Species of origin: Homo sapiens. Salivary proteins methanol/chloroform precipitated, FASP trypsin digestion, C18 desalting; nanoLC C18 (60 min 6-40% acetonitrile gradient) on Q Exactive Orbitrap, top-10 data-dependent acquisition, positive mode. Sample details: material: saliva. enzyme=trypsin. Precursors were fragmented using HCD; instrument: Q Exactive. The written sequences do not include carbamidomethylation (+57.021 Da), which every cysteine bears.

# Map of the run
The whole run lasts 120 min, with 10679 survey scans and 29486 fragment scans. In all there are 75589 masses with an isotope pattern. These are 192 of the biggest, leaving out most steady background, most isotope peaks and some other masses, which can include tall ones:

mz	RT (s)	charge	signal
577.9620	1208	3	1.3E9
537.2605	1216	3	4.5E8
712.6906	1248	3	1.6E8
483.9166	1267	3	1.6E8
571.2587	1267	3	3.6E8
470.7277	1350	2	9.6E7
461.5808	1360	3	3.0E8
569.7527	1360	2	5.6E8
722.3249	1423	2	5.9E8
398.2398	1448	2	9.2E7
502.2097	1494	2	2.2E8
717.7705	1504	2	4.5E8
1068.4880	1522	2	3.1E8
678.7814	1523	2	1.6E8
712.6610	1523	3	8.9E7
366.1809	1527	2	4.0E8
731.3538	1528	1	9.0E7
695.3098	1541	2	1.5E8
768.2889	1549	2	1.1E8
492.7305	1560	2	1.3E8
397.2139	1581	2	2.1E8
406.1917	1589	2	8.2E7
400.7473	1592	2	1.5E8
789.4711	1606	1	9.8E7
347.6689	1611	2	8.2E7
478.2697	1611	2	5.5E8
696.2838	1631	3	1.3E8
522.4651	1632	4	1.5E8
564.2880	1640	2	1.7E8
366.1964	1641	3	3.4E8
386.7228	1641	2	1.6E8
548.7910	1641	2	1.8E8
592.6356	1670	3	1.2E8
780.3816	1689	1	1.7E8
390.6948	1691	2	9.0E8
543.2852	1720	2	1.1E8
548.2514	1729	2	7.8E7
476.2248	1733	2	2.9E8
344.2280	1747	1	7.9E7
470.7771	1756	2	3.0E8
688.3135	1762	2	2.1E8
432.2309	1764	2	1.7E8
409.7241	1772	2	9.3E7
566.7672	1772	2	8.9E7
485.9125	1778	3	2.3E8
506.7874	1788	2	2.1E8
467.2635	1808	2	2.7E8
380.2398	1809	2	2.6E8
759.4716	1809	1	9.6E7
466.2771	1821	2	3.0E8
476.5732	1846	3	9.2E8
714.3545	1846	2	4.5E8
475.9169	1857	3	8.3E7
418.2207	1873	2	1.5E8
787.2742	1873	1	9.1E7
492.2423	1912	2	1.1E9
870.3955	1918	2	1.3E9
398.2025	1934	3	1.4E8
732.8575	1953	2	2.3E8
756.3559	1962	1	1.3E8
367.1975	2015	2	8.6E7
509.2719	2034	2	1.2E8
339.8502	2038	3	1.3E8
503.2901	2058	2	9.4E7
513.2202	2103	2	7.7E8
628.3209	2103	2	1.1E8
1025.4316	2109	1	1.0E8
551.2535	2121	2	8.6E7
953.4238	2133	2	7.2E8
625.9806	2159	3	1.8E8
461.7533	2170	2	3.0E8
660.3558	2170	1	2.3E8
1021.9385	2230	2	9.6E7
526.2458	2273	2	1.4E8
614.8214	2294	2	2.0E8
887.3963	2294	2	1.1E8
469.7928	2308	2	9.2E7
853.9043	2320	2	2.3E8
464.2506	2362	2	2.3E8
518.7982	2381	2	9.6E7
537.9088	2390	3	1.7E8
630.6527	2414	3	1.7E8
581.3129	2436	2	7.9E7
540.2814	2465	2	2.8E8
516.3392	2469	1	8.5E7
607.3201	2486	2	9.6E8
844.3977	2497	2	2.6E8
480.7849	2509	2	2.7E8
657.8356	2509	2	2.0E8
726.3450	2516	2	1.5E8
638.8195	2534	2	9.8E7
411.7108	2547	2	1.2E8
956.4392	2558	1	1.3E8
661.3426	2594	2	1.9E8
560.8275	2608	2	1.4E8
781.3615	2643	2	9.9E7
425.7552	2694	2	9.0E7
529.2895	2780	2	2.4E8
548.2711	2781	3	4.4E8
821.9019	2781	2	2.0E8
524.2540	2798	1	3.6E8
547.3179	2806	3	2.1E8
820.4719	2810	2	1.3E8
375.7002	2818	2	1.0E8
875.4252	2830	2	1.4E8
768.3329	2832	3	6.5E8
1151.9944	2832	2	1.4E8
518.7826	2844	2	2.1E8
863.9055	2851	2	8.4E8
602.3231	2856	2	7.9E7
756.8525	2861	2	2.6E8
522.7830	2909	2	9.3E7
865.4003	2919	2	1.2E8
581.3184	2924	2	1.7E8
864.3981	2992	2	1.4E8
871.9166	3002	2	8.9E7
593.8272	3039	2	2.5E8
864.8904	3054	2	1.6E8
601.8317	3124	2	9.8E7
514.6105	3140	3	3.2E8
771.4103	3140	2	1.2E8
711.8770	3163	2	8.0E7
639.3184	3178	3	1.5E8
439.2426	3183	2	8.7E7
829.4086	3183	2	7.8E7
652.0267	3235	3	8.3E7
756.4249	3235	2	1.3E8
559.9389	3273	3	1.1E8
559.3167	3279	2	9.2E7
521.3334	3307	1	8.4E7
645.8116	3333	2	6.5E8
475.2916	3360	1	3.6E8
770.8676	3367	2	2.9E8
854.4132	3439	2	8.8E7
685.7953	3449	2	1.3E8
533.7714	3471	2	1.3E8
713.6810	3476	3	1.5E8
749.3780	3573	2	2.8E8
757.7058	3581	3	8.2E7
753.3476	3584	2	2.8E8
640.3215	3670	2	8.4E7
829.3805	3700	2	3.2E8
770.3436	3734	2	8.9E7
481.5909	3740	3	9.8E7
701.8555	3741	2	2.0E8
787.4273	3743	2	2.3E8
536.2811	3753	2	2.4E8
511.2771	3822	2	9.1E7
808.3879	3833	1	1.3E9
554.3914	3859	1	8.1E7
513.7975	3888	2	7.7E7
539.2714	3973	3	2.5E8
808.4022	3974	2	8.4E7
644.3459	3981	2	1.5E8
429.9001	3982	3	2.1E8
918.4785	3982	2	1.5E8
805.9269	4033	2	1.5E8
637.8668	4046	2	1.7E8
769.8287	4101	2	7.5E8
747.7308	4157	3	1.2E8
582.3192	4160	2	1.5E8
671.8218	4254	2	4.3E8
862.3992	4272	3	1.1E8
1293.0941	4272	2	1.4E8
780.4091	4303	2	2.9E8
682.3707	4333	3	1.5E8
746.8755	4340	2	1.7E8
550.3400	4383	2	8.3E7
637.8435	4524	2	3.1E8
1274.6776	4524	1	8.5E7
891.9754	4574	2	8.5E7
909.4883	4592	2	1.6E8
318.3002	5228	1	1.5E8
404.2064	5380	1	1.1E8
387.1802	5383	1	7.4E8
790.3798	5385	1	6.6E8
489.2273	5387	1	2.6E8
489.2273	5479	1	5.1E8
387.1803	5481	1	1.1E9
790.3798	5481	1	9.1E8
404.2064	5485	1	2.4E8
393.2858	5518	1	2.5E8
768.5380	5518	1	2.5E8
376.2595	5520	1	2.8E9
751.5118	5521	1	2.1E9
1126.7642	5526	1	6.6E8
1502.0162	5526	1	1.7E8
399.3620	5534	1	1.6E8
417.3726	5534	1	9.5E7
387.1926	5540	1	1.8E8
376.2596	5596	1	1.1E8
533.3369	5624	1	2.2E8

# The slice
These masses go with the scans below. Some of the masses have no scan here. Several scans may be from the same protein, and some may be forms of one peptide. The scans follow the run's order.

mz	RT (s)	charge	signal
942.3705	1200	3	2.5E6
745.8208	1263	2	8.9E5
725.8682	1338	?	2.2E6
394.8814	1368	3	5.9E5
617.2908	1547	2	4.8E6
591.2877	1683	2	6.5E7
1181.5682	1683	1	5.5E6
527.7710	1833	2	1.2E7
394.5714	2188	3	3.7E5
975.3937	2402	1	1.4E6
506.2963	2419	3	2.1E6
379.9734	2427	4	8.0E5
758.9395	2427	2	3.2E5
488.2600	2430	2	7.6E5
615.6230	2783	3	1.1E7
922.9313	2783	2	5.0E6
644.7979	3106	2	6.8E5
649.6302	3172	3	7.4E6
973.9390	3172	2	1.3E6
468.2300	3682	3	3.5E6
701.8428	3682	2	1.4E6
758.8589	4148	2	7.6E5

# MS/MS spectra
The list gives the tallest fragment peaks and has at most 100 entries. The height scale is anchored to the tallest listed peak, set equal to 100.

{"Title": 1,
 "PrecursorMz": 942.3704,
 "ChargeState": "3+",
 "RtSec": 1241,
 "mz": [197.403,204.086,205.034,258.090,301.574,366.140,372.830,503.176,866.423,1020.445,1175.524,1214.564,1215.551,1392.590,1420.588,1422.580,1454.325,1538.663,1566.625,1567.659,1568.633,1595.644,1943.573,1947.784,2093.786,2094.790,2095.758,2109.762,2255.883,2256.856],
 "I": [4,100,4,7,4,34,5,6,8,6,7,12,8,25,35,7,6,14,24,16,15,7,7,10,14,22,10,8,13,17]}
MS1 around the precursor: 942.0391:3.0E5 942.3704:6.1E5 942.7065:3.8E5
Matches: no confident match

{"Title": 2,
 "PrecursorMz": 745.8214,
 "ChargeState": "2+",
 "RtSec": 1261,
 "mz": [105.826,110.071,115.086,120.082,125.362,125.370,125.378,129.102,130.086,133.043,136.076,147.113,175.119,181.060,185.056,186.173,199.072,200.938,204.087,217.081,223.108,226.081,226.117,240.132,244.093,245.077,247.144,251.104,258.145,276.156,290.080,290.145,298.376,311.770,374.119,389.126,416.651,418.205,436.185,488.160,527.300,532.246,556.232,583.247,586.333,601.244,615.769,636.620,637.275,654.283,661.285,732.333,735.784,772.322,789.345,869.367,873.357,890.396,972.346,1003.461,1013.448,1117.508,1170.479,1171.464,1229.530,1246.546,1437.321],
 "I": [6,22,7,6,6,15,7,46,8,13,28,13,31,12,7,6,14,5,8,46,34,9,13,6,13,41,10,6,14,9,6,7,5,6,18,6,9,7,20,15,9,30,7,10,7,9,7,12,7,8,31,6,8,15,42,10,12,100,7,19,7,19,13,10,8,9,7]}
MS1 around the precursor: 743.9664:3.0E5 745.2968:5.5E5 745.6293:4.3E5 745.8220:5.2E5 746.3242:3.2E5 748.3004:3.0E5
Matches:
1) DEENLTQENQDR, very strong
Fragment annotation: y1 +R 175.119 | y2 +D 290.145 | y3 +Q 418.205 | y4 +N 532.246 | y5 +E 661.285 | y6 +Q 789.345 | y7 +T 890.396 | y8 +L 1003.461 | y9 +N 1117.508 | y10 +E 1246.546 | b2 +DE 245.077 | b3 +E 374.119 | b4 +N 488.160 | b5 +L 601.244 | y6-NH3 772.322 | y7-NH3 873.357 | y10-NH3 1229.530 | a2 217.081 | int(EN-H2O) 226.081 | int(EN) 244.093

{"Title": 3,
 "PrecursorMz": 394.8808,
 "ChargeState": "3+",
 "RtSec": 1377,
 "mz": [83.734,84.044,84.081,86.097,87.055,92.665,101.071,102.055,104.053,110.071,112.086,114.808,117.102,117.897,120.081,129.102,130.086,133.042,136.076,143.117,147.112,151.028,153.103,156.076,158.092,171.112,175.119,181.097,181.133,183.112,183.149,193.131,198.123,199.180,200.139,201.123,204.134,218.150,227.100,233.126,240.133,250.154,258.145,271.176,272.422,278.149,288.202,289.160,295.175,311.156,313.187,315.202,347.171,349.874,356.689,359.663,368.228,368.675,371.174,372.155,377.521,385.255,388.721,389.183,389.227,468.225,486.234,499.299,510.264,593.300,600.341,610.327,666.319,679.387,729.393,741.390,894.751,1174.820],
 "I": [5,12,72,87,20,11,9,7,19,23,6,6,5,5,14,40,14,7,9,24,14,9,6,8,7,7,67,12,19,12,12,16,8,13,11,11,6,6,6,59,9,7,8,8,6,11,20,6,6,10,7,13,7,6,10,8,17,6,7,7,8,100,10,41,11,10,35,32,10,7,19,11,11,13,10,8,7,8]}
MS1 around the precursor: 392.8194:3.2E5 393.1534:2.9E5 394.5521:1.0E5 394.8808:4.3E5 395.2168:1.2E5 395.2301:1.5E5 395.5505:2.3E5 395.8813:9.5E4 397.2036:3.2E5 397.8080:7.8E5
Matches:
1) KEMPPTNPIR, very strong
Fragment annotation: y1 +R 175.119 | y2 +I 288.202 | y3 +P 385.255 | y3^2 193.131 | y4 +N 499.299 | y4^2 250.154 | y5 +T 600.341 | b2 +KE 258.145 | b3 +M 389.183 | b4 +P 486.234 | y1-NH3 158.092 | y2-NH3 271.176 | y3-NH3 368.228 | y6-H2O 679.387 | y7-H2O^2 388.721 | b2-H2O 240.133 | b3-H2O 371.174 | b3-NH3 372.155 | b4-H2O 468.225 | b6-H2O 666.319 | imm(E-H2O) 84.044 | imm(K-NH3) 84.081 | imm(L/I) 86.097 | imm(N) 87.055 | imm(E) 102.055 | imm(M) 104.053 | imm(R-NH3) 112.086

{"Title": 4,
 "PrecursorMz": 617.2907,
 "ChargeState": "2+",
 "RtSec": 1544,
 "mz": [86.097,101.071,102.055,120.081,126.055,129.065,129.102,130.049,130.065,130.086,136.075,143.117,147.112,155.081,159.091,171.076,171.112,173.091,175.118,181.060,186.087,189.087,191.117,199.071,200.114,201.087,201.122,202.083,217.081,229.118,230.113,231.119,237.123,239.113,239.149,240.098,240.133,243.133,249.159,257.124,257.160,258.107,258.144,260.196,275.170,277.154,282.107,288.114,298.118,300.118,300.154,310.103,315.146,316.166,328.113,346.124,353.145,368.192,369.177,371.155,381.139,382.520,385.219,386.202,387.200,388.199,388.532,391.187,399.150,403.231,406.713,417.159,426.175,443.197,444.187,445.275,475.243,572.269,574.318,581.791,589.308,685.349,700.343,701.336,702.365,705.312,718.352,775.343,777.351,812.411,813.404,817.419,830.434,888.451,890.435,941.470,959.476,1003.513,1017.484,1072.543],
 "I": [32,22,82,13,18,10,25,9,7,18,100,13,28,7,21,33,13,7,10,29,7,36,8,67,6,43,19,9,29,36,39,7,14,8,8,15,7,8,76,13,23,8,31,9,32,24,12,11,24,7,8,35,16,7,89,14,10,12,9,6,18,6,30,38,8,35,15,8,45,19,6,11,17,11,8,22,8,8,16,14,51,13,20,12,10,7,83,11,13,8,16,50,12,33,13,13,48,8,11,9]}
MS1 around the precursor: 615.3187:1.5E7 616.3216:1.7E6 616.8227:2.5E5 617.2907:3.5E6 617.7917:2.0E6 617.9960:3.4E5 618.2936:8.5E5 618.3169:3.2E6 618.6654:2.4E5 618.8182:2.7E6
Matches:
1) ESEAVEWQQK, very strong
Fragment annotation: y1 +K 147.112 | y2 +Q 275.170 | y3 +Q 403.231 | y4 +W 589.308 | y5 +E 718.352 | y6 +V 817.419 | y7 +A 888.451 | b2 +ES 217.081 | b3 +E 346.124 | b4 +A 417.159 | y1-H2O 129.102 | y1-NH3 130.086 | y2-H2O 257.160 | y2-NH3 258.144 | y3-H2O 385.219 | y3-NH3 386.202 | y5-H2O 700.343 | b2-H2O 199.071 | b3-H2O 328.113 | b4-H2O 399.150 | a1 102.055 | a2 189.087 | int(EAV) 300.154 | int(EWQ-H2O) 426.175 | int(EWQ) 444.187 | imm(Q) 101.071 | imm(W) 159.091

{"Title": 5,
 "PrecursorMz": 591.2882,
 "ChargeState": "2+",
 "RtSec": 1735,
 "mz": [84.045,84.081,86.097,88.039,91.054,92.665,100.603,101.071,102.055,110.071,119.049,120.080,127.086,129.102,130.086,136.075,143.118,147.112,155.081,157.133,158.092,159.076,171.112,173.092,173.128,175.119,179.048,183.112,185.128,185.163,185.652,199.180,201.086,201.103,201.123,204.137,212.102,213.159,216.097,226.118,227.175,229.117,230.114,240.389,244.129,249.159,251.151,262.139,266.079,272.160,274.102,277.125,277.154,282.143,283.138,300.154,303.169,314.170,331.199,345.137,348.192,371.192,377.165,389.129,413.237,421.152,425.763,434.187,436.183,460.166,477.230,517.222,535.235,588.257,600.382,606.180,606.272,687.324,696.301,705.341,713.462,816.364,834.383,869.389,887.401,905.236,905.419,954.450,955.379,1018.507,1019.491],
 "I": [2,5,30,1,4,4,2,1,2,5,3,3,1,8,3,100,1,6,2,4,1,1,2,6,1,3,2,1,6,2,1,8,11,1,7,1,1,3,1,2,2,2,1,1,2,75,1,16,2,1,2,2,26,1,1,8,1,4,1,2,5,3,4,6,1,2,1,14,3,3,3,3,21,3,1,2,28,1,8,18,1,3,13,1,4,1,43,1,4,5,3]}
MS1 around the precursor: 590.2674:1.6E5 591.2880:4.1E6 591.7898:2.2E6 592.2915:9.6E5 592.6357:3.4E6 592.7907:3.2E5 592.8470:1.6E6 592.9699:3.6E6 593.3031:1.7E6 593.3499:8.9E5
Matches:
1) YLAEVATGDDK, very strong
Fragment annotation: y1 +K 147.112 | y2 +D 262.139 | y3 +D 377.165 | y4 +G 434.187 | y5 +T 535.235 | y6 +A 606.272 | y7 +V 705.341 | y8 +E 834.383 | y9 +A 905.419 | y10 +L 1018.507 | b2 +YL 277.154 | b3 +A 348.192 | b4 +E 477.230 | y1-H2O 129.102 | y1-NH3 130.086 | y2-H2O 244.129 | y5-H2O 517.222 | y6-H2O 588.257 | y7-H2O 687.324 | y8-H2O 816.364 | y9-H2O 887.401 | a2 249.159 | int(VA-CO) 143.118 | int(AT-H2O) 155.081 | int(LA-CO) 157.133 | int(TG) 159.076 | int(VA) 171.112 | int(AT) 173.092 | int(LA) 185.128 | int(AE) 201.086 | int(EV-CO) 201.123 | int(ATG-H2O) 212.102 | int(EV) 229.117 | int(ATG) 230.114 | int(VAT) 272.160 | int(TGD) 274.102 | int(AEV-H2O) 282.143 | int(AEV) 300.154 | int(LAE) 314.170 | int(ATGD) 345.137 | int(AEVA) 371.192 | int(TGDD) 389.129 | int(LAEV) 413.237 | imm(E-H2O) 84.045 | imm(K-NH3) 84.081 | imm(L/I) 86.097 | imm(D) 88.039 | imm(E) 102.055 | imm(Y) 136.075

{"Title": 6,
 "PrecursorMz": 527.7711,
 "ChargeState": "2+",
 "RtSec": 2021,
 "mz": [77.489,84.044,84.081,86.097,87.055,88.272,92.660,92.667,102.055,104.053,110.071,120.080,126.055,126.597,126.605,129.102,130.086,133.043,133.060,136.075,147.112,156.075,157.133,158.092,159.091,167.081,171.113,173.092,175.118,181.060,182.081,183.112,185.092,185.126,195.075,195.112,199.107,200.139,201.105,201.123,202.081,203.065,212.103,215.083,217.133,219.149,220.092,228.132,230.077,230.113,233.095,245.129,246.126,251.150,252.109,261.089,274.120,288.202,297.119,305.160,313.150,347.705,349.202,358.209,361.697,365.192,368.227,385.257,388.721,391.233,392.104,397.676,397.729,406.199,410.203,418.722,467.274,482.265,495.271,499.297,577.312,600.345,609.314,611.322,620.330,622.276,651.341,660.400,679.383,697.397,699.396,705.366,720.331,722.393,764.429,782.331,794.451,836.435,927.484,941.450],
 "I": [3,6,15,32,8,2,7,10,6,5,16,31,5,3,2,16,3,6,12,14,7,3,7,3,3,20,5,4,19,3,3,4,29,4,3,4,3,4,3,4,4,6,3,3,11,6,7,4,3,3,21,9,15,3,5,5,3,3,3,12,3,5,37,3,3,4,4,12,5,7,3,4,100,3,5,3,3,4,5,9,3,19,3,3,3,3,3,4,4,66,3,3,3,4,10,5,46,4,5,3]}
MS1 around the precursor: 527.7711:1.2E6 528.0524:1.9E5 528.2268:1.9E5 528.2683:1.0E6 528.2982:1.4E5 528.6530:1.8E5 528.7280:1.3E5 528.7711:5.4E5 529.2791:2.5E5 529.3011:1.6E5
Relative to scan 3, this peptide measures about 128.09 Da lighter. Shared peaks include scan 3's y1, y2, y3, y4 and y5. Moved by the same mass: that scan's b3 to 261.089 (b2 here).
Matches:
1) EMPPTNPIR, very strong
Fragment annotation: y1 +R 175.118 | y2 +I 288.202 | y3 +P 385.257 | y4 +N 499.297 | y5 +T 600.345 | y6 +P 697.397 | y6^2 349.202 | y7 +P 794.451 | y7^2 397.729 | b2 +EM 261.089 | y1-NH3 158.092 | y3-NH3 368.227 | y6-H2O 679.383 | y7-H2O^2 388.721 | a1 102.055 | a2 233.095 | int(PT-CO) 171.113 | int(PP) 195.112 | int(PT) 199.107 | int(NP) 212.103 | int(PTN) 313.150 | int(PPTN) 410.203 | imm(E-H2O) 84.044 | imm(L/I) 86.097 | imm(N) 87.055 | imm(M) 104.053

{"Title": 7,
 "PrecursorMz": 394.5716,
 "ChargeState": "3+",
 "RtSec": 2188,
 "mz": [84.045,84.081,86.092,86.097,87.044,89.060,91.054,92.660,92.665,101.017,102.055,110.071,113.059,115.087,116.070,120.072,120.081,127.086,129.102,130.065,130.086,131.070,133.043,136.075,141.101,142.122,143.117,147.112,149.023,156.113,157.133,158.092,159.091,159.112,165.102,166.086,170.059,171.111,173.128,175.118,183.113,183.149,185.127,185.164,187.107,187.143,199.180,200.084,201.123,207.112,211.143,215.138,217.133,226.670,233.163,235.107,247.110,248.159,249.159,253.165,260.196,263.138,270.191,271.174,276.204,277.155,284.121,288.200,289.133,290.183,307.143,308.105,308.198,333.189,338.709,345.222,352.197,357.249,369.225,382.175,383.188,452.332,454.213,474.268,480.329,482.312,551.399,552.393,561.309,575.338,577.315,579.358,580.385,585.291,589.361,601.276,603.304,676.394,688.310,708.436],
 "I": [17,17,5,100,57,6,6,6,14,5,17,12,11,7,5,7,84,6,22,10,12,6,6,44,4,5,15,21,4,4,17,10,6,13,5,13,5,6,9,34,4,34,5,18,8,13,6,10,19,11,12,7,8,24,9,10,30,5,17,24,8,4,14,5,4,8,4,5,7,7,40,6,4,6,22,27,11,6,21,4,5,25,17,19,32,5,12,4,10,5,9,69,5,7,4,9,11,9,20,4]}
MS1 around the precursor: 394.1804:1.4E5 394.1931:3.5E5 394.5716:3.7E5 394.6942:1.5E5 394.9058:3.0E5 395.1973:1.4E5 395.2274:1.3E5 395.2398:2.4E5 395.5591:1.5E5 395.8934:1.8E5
Matches:
1) LRPLVEEGLR, very strong
Fragment annotation: y1 +R 175.118 | y2 +L 288.200 | y3 +G 345.222 | y4 +E 474.268 | y5 +E 603.304 | b2 +LR 270.191 | b4 +PL 480.329 | b6 +VE 708.436 | y1-NH3 158.092 | y2-NH3 271.174 | y5-H2O 585.291 | b2-NH3 253.165 | b2-NH3^2 127.086 | a4 452.332 | imm(E-H2O) 84.045 | imm(L/I) 86.097 | imm(E) 102.055

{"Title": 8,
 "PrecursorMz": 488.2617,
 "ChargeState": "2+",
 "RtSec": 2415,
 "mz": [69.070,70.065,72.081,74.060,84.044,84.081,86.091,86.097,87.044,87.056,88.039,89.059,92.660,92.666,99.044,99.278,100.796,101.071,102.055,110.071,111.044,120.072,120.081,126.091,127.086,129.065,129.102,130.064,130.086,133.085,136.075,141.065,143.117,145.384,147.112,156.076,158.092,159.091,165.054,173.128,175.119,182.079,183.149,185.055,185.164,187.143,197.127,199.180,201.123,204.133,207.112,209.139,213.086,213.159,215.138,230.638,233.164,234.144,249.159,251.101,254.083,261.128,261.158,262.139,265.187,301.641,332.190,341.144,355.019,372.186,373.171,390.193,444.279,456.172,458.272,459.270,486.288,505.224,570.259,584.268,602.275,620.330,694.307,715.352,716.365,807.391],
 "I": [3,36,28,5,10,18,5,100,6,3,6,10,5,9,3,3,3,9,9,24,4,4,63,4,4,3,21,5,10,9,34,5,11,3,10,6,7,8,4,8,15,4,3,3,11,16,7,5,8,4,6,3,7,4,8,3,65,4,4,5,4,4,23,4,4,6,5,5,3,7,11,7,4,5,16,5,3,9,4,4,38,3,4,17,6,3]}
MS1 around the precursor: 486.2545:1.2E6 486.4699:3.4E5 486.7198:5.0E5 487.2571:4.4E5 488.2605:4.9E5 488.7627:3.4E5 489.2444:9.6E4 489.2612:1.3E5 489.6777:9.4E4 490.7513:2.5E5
Matches:
1) FILPDQDK, very strong
Fragment annotation: y1 +K 147.112 | y2 +D 262.139 | y3 +Q 390.193 | y4 +D 505.224 | y5 +P 602.275 | y5^2 301.641 | y6 +L 715.352 | b2 +FI 261.158 | y1-H2O 129.102 | y1-NH3 130.086 | y3-H2O 372.186 | y3-NH3 373.171 | y5-H2O 584.268 | a2 233.164 | int(PD) 213.086 | int(PDQ) 341.144 | int(PDQD) 456.172 | imm(P) 70.065 | imm(Q-NH3) 84.044 | imm(K-NH3) 84.081 | imm(L/I) 86.097 | imm(D) 88.039 | imm(Q) 101.071 | imm(F) 120.081

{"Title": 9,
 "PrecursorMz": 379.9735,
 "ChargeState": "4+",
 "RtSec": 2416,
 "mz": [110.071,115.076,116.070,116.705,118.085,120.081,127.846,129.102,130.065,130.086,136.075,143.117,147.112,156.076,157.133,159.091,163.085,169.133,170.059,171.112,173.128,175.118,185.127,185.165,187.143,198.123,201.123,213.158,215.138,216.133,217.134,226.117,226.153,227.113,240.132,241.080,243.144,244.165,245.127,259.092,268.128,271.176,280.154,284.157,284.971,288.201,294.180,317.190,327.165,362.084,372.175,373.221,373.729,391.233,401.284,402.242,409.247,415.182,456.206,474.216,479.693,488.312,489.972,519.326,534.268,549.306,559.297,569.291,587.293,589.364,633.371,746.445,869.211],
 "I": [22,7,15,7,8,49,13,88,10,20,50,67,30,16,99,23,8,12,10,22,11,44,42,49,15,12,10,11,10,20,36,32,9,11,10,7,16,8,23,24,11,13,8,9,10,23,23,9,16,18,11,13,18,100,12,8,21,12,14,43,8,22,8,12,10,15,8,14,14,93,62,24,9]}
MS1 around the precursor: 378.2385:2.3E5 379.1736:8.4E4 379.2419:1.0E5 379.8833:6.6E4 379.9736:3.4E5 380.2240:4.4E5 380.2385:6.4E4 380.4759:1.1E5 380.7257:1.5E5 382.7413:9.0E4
Matches:
1) SKEEILAINKPFK, very strong
Fragment annotation: y1 +K 147.112 | y2 +F 294.180 | y3 +P 391.233 | y4 +K 519.326 | y5 +N 633.371 | y5^2 317.190 | y6 +I 746.445 | y6^2 373.729 | y7^2 +A 409.247 | b2 +SK 216.133 | b4 +EE 474.216 | y1-H2O 129.102 | y1-NH3 130.086 | y3-H2O 373.221 | b2-H2O 198.123 | b3-H2O 327.165 | b4-H2O 456.206 | b5-H2O 569.291 | int(EEI) 372.175 | imm(F) 120.081

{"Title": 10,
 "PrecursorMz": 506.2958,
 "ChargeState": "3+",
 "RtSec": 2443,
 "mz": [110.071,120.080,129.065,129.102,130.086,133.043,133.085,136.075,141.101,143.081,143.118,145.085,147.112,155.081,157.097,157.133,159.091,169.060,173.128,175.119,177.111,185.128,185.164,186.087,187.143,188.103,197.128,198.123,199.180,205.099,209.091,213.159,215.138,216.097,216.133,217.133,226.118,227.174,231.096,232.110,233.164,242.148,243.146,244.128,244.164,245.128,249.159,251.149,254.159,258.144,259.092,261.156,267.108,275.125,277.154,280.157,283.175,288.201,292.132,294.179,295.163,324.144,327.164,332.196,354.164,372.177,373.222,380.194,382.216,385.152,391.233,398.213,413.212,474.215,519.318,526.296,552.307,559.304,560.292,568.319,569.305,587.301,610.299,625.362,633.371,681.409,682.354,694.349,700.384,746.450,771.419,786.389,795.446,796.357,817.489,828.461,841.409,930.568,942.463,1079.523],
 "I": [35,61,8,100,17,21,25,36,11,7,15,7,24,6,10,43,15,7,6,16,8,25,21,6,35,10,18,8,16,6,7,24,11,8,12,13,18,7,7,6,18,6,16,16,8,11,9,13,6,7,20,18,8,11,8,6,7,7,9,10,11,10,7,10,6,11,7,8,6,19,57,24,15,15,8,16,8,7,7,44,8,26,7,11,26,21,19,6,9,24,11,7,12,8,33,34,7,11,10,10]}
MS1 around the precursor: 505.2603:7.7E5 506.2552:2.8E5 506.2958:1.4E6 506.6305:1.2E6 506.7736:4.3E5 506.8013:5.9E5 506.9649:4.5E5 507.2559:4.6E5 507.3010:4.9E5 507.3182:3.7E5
Same neutral mass as scan 9, at another charge and at about the same time. The peaks in common include that scan's b2, b4, y1, y2, y3, y5 and y6.
Matches:
1) SKEEILAINKPFK, very strong
Fragment annotation: y1 +K 147.112 | y2 +F 294.179 | y3 +P 391.233 | y5 +NK 633.371 | y6 +I 746.450 | y7 +A 817.489 | y8 +L 930.568 | b2 +SK 216.133 | b4 +EE 474.215 | b5 +I 587.301 | b6 +L 700.384 | b7 +A 771.419 | y1-H2O 129.102 | y1-NH3 130.086 | y2-NH3 277.154 | y3-H2O 373.222 | b2-H2O 198.123 | b3-H2O 327.164 | a5 559.304 | int(EEI-H2O) 354.164 | int(EEI) 372.177 | imm(F) 120.080

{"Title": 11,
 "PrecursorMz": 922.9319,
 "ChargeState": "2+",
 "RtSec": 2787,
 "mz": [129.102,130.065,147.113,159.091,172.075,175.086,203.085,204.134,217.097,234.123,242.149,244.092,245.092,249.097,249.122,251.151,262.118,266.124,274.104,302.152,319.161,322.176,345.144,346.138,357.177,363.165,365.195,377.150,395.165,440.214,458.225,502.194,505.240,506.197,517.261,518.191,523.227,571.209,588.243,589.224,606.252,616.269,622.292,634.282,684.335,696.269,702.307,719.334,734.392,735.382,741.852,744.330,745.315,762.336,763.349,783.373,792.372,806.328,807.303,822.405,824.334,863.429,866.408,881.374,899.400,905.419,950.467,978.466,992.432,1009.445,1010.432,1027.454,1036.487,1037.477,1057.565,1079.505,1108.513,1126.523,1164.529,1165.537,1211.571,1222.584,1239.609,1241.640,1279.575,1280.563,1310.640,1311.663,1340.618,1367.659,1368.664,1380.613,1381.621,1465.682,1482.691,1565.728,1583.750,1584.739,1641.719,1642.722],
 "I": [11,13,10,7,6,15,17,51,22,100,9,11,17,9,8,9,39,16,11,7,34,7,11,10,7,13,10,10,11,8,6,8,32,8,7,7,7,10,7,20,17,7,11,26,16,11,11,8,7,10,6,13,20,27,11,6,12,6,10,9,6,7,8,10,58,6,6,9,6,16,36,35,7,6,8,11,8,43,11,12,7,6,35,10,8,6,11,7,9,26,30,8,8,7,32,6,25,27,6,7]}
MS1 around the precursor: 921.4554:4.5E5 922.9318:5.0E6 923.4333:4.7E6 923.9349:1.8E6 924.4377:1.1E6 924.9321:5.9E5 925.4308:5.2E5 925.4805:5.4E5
Matches:
1) NFTDGALVQHQEWDGK, very strong
Fragment annotation: y1 +K 147.113 | y2 +G 204.134 | y3 +D 319.161 | y4 +W 505.240 | y5 +E 634.282 | y6 +Q 762.336 | y7 +H 899.400 | y8 +Q 1027.454 | y9 +V 1126.523 | y10 +L 1239.609 | y11 +A 1310.640 | y12 +G 1367.659 | y12^2 684.335 | y13 +D 1482.691 | y13^2 741.852 | y14 +T 1583.750 | y14^2 792.372 | b2 +NF 262.118 | b3 +T 363.165 | b6 +DGA 606.252 | b7 +L 719.334 | b11 1211.571 | b12 +E 1340.618 | b14 +WD 1641.719 | y1-H2O 129.102 | y5-H2O 616.269 | y6-H2O 744.330 | y6-NH3 745.315 | y8-H2O 1009.445 | y8-NH3 1010.432 | y9-H2O 1108.513 | y10-NH3 1222.584 | y13-NH3 1465.682 | y14-H2O 1565.728 | y14-H2O^2 783.373 | b2-NH3 245.092 | b3-NH3 346.138 | b5-NH3 518.191 | b6-H2O 588.243 | b6-NH3 589.224 | b7-NH3 702.307 | a2 234.123 | int(GAL) 242.149 | int(DGA) 244.092 | int(FT) 249.122 | int(QH) 266.124 | int(TDG) 274.104 | int(DGAL) 357.177 | int(VQH) 365.195 | int(HQE) 395.165 | int(QHQE) 523.227 | imm(W) 159.091 | y12 iso1 1368.664 | y14 iso1 1584.739 | b14 iso1 1642.722

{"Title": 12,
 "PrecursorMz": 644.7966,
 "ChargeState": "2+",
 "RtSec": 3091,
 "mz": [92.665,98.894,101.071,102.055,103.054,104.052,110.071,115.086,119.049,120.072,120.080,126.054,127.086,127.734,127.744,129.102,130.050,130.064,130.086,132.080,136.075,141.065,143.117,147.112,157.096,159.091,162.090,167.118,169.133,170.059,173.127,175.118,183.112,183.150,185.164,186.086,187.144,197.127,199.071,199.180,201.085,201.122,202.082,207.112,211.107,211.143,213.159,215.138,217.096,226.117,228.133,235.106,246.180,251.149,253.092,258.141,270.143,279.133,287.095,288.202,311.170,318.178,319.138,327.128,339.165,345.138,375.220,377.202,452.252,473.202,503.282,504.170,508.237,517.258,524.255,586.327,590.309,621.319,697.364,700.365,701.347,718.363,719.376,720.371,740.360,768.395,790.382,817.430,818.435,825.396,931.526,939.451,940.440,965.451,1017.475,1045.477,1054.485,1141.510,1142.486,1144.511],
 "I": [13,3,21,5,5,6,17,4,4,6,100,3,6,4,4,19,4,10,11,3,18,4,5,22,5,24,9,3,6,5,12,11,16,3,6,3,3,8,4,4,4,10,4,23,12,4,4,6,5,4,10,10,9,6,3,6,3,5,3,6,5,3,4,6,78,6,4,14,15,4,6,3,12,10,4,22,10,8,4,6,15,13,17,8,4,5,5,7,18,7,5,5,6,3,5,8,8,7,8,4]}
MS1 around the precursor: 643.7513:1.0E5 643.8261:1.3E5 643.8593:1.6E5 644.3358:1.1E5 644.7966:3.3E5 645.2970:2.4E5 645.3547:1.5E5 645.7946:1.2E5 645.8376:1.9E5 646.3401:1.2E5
Matches:
1) FSDNGFLMTEK, very strong
Fragment annotation: y1 +K 147.112 | y3 +TE 377.202 | y4 +M 508.237 | y5 +L 621.319 | y5^2 311.170 | y6 +F 768.395 | y8 +NG 939.451 | y9 +D 1054.485 | y10 +S 1141.510 | b2 +FS 235.106 | b10 1142.486 | y1-H2O 129.102 | y1-NH3 130.086 | y2-H2O 258.141 | b2-H2O 217.096 | b5-NH3 504.170 | a2 207.112 | int(DNG) 287.095 | int(GFL) 318.178 | int(NGF) 319.138 | imm(E) 102.055 | imm(M) 104.052 | imm(F) 120.080

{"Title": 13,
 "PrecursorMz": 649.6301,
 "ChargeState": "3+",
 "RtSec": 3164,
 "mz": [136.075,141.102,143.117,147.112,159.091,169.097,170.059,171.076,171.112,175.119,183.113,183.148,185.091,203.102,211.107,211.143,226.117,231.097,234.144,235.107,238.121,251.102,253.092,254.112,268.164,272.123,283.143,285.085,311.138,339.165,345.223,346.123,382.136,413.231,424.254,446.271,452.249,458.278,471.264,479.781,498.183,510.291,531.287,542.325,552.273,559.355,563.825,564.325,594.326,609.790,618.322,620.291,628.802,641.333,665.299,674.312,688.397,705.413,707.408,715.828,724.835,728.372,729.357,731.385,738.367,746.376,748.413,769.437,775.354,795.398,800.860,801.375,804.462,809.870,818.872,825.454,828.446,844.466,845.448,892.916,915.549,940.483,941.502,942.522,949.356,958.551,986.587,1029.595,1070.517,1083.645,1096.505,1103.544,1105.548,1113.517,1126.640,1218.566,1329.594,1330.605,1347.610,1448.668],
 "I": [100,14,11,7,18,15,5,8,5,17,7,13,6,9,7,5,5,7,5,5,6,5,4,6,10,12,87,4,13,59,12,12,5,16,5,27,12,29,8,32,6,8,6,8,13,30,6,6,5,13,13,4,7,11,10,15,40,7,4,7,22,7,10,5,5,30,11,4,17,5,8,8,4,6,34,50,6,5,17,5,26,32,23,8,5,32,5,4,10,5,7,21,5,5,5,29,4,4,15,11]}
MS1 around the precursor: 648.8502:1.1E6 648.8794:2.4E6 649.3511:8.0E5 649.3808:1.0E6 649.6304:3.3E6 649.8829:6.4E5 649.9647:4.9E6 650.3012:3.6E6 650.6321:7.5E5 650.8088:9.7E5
Matches:
1) YFSTTEDYDHEITGLR, very strong
Fragment annotation: y1 +R 175.119 | y3 +GL 345.223 | y4 +T 446.271 | y5 +I 559.355 | y6 +E 688.397 | y7 +H 825.454 | y7^2 413.231 | y8 +D 940.483 | y9 +Y 1103.544 | y9^2 552.273 | y10 +D 1218.566 | y10^2 609.790 | y11 +E 1347.610 | y11^2 674.312 | y12 +T 1448.668 | y12^2 724.835 | y13^2 +T 775.354 | y14^2 +S 818.872 | b2 +YF 311.138 | y5-NH3 542.325 | y11-H2O 1329.594 | y11-H2O^2 665.299 | y12-H2O^2 715.828 | y14-H2O^2 809.870 | a2 283.143 | int(GL-CO) 143.117 | int(GL) 171.112 | int(TT-H2O) 185.091 | int(TT) 203.102 | int(TE) 231.097 | int(FS) 235.107 | int(DH) 253.092 | int(TED) 346.123 | int(DHE) 382.136 | imm(Y) 136.075 | y11-H2O iso1 1330.605

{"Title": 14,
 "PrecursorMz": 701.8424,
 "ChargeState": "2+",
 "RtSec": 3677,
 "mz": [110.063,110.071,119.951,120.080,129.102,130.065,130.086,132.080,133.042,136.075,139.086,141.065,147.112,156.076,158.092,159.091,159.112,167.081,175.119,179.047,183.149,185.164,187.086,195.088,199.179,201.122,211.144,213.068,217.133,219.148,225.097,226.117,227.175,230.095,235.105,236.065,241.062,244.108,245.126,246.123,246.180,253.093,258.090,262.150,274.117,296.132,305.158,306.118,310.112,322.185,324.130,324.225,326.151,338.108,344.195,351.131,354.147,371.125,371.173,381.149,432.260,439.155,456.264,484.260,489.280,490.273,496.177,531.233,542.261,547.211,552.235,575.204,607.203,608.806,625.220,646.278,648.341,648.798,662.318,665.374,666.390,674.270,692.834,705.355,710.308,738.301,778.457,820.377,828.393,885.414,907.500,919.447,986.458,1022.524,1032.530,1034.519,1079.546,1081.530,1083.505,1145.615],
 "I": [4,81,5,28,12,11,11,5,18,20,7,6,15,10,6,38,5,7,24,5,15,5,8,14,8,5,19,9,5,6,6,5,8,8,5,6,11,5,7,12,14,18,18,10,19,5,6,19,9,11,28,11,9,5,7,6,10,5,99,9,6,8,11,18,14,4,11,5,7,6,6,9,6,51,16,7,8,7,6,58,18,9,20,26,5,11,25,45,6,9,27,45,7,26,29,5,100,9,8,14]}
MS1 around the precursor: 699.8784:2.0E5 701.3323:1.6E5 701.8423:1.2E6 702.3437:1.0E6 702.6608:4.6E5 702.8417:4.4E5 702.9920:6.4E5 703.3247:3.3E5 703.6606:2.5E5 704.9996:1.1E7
Matches:
1) ADHGDELPFVFR, very strong
Fragment annotation: y1 +R 175.119 | y2 +F 322.185 | y5 +PFV 665.374 | y6 +L 778.457 | y7 +E 907.500 | y8 +D 1022.524 | y9 +G 1079.546 | y10^2 +H 608.806 | b3 +ADH 324.130 | b4 +G 381.149 | b5 +D 496.177 | b6 +E 625.220 | b7 +L 738.301 | y1-NH3 158.092 | y2-NH3 305.158 | y5-NH3 648.341 | b3-H2O 306.118 | b6-H2O 607.203 | a3 296.132 | a7 710.308 | precursor-H2O^2 692.834 | int(DHG) 310.112 | int(PFV) 344.195 | int(HGDE) 439.155 | imm(H) 110.071 | imm(F) 120.080
Likely co-fragmented peptide: CPLLVDSEGWVK (2+, m/z 701.86): y1 147.112 | y2 246.180 | b2 258.090 | b3 371.173 | y3 432.260 | b4 484.260 | y4 489.280 | y6 705.355 | y7 820.377 | y8 919.447 | y9 1032.530 | y10 1145.615

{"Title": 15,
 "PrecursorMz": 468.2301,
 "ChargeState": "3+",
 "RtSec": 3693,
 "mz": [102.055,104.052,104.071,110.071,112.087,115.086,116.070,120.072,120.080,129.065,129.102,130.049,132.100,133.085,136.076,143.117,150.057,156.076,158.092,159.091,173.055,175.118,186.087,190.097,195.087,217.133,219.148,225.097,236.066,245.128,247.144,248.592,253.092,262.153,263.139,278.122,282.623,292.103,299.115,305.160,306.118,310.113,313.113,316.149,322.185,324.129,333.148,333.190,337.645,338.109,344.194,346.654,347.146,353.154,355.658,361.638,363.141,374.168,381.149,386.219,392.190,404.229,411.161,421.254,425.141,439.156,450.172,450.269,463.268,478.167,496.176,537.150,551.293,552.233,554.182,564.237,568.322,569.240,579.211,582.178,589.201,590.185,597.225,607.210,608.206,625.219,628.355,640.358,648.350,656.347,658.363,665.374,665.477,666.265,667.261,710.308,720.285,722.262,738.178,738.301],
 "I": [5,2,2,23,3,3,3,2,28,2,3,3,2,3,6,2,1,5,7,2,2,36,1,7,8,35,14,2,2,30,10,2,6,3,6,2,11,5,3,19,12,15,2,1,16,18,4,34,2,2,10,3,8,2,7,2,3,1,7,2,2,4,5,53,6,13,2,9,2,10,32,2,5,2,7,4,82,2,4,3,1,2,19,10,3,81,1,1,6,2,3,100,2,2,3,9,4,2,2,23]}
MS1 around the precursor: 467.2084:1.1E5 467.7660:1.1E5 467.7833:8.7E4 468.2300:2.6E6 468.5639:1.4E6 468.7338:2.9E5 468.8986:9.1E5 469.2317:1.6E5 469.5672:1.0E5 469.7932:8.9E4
Same neutral mass as scan 14, in a different charge state and at about the same time. The peaks in common include scan 14's b3, b4, b5, b6, b7, y1, y2 and y5.
Matches:
1) ADHGDELPFVFR, very strong
Fragment annotation: y1 +R 175.118 | y2 +F 322.185 | y3 +V 421.254 | y4 +F 568.322 | y5 +P 665.374 | y5^2 333.190 | b3 +ADH 324.129 | b4 +G 381.149 | b5 +D 496.176 | b5^2 248.592 | b6 +E 625.219 | b6^2 313.113 | b7 +L 738.301 | y1-NH3 158.092 | y2-NH3 305.160 | y3-NH3 404.229 | y4-NH3 551.293 | y5-NH3 648.350 | b3-H2O 306.118 | b4-H2O 363.141 | b5-H2O 478.167 | b6-H2O 607.210 | b7-H2O 720.285 | a4 353.154 | a6 597.225 | a7 710.308 | int(GD) 173.055 | int(HG) 195.087 | int(PF-CO) 217.133 | int(FV-CO) 219.148 | int(DH-CO) 225.097 | int(PF) 245.128 | int(FV) 247.144 | int(DH) 253.092 | int(DHG) 310.113 | int(PFV) 344.194 | int(DHGD) 425.141 | int(HGDE) 439.156 | imm(E) 102.055 | imm(H) 110.071 | imm(R-NH3) 112.087 | imm(F) 120.080

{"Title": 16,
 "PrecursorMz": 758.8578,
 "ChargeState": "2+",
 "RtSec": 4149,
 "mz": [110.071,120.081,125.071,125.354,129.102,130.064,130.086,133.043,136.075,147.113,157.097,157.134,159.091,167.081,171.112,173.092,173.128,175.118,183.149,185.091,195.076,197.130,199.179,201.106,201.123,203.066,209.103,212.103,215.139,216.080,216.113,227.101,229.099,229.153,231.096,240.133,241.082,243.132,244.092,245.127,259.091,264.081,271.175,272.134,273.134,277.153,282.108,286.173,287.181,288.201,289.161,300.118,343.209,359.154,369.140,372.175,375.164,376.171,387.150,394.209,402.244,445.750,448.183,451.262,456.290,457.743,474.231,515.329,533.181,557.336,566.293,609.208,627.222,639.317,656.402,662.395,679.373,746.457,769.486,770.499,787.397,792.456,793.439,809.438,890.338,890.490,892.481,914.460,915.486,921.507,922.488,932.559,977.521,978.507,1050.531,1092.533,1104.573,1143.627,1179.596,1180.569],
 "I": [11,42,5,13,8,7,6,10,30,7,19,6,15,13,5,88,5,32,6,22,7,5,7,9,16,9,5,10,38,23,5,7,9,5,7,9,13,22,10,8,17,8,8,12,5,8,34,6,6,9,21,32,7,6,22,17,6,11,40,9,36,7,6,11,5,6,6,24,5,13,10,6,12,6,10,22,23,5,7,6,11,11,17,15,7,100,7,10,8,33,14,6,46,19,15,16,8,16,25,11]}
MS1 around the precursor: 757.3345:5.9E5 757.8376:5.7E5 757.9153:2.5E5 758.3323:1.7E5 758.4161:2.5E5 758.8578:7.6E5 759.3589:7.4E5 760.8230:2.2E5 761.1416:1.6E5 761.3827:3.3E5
Matches:
1) [-17.0265]-QEPSDSPMFIINR, very strong
Fragment annotation: y1 +R 175.118 | y2 +N 289.161 | y3 +I 402.244 | y4 +I 515.329 | y5 +F 662.395 | y6 +M 793.439 | y7 +P 890.490 | y7^2 445.750 | y8 +S 977.521 | y9 +D 1092.533 | y10 +S 1179.596 | b2 +[-17.0265]-QE 241.082 | b6 627.222 | y2-NH3 272.134 | b6-H2O 609.208 | int(PSD-H2O) 282.108 | int(PSD) 300.118 | int(PMF) 376.171 | int(PSDS) 387.150 | imm(F) 120.081

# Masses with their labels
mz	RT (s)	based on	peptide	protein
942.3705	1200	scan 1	not assigned	-
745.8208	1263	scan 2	DEENLTQENQDR	SERPINA3
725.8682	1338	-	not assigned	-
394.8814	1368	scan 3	KEMPPTNPIR	SFN
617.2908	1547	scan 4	ESEAVEWQQK	MSN
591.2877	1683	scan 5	YLAEVATGDDK	SFN
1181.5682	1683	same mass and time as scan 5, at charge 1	YLAEVATGDDK	SFN
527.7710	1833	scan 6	EMPPTNPIR	SFN
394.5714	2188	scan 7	LRPLVEEGLR	ALAD
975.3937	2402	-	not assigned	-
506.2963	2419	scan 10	SKEEILAINKPFK	CES2
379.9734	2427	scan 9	SKEEILAINKPFK	CES2
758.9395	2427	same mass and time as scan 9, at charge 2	SKEEILAINKPFK	CES2
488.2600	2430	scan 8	FILPDQDK	SERPINA3
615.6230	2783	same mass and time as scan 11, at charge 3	NFTDGALVQHQEWDGK	FABP5 (or a close relative)
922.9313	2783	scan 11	NFTDGALVQHQEWDGK	FABP5 (or a close relative)
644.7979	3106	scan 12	FSDNGFLMTEK	MANBA
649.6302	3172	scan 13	YFSTTEDYDHEITGLR	ZG16B
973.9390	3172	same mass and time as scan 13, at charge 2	YFSTTEDYDHEITGLR	ZG16B
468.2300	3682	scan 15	ADHGDELPFVFR	CES2
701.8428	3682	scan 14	ADHGDELPFVFR	CES2
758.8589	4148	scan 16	[-17.0265]-QEPSDSPMFIINR	DSG1, a contaminant

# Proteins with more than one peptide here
- Scans 2 and 8: 2 peptides of Alpha-1-antichymotrypsin (SERPINA3, P01011). These scans cover residues 30-41 and 276-283 of its 423 residues.
- Scans 3, 5 and 6: 3 peptides of 14-3-3 protein sigma (SFN, P31947). These scans cover residues 130-140 and 160-169 of its 248 residues.
- Scans 9, 10, 14 and 15: 2 peptides of Cocaine esterase (CES2, O00748). These scans cover residues 296-308 and 455-466 of its 559 residues.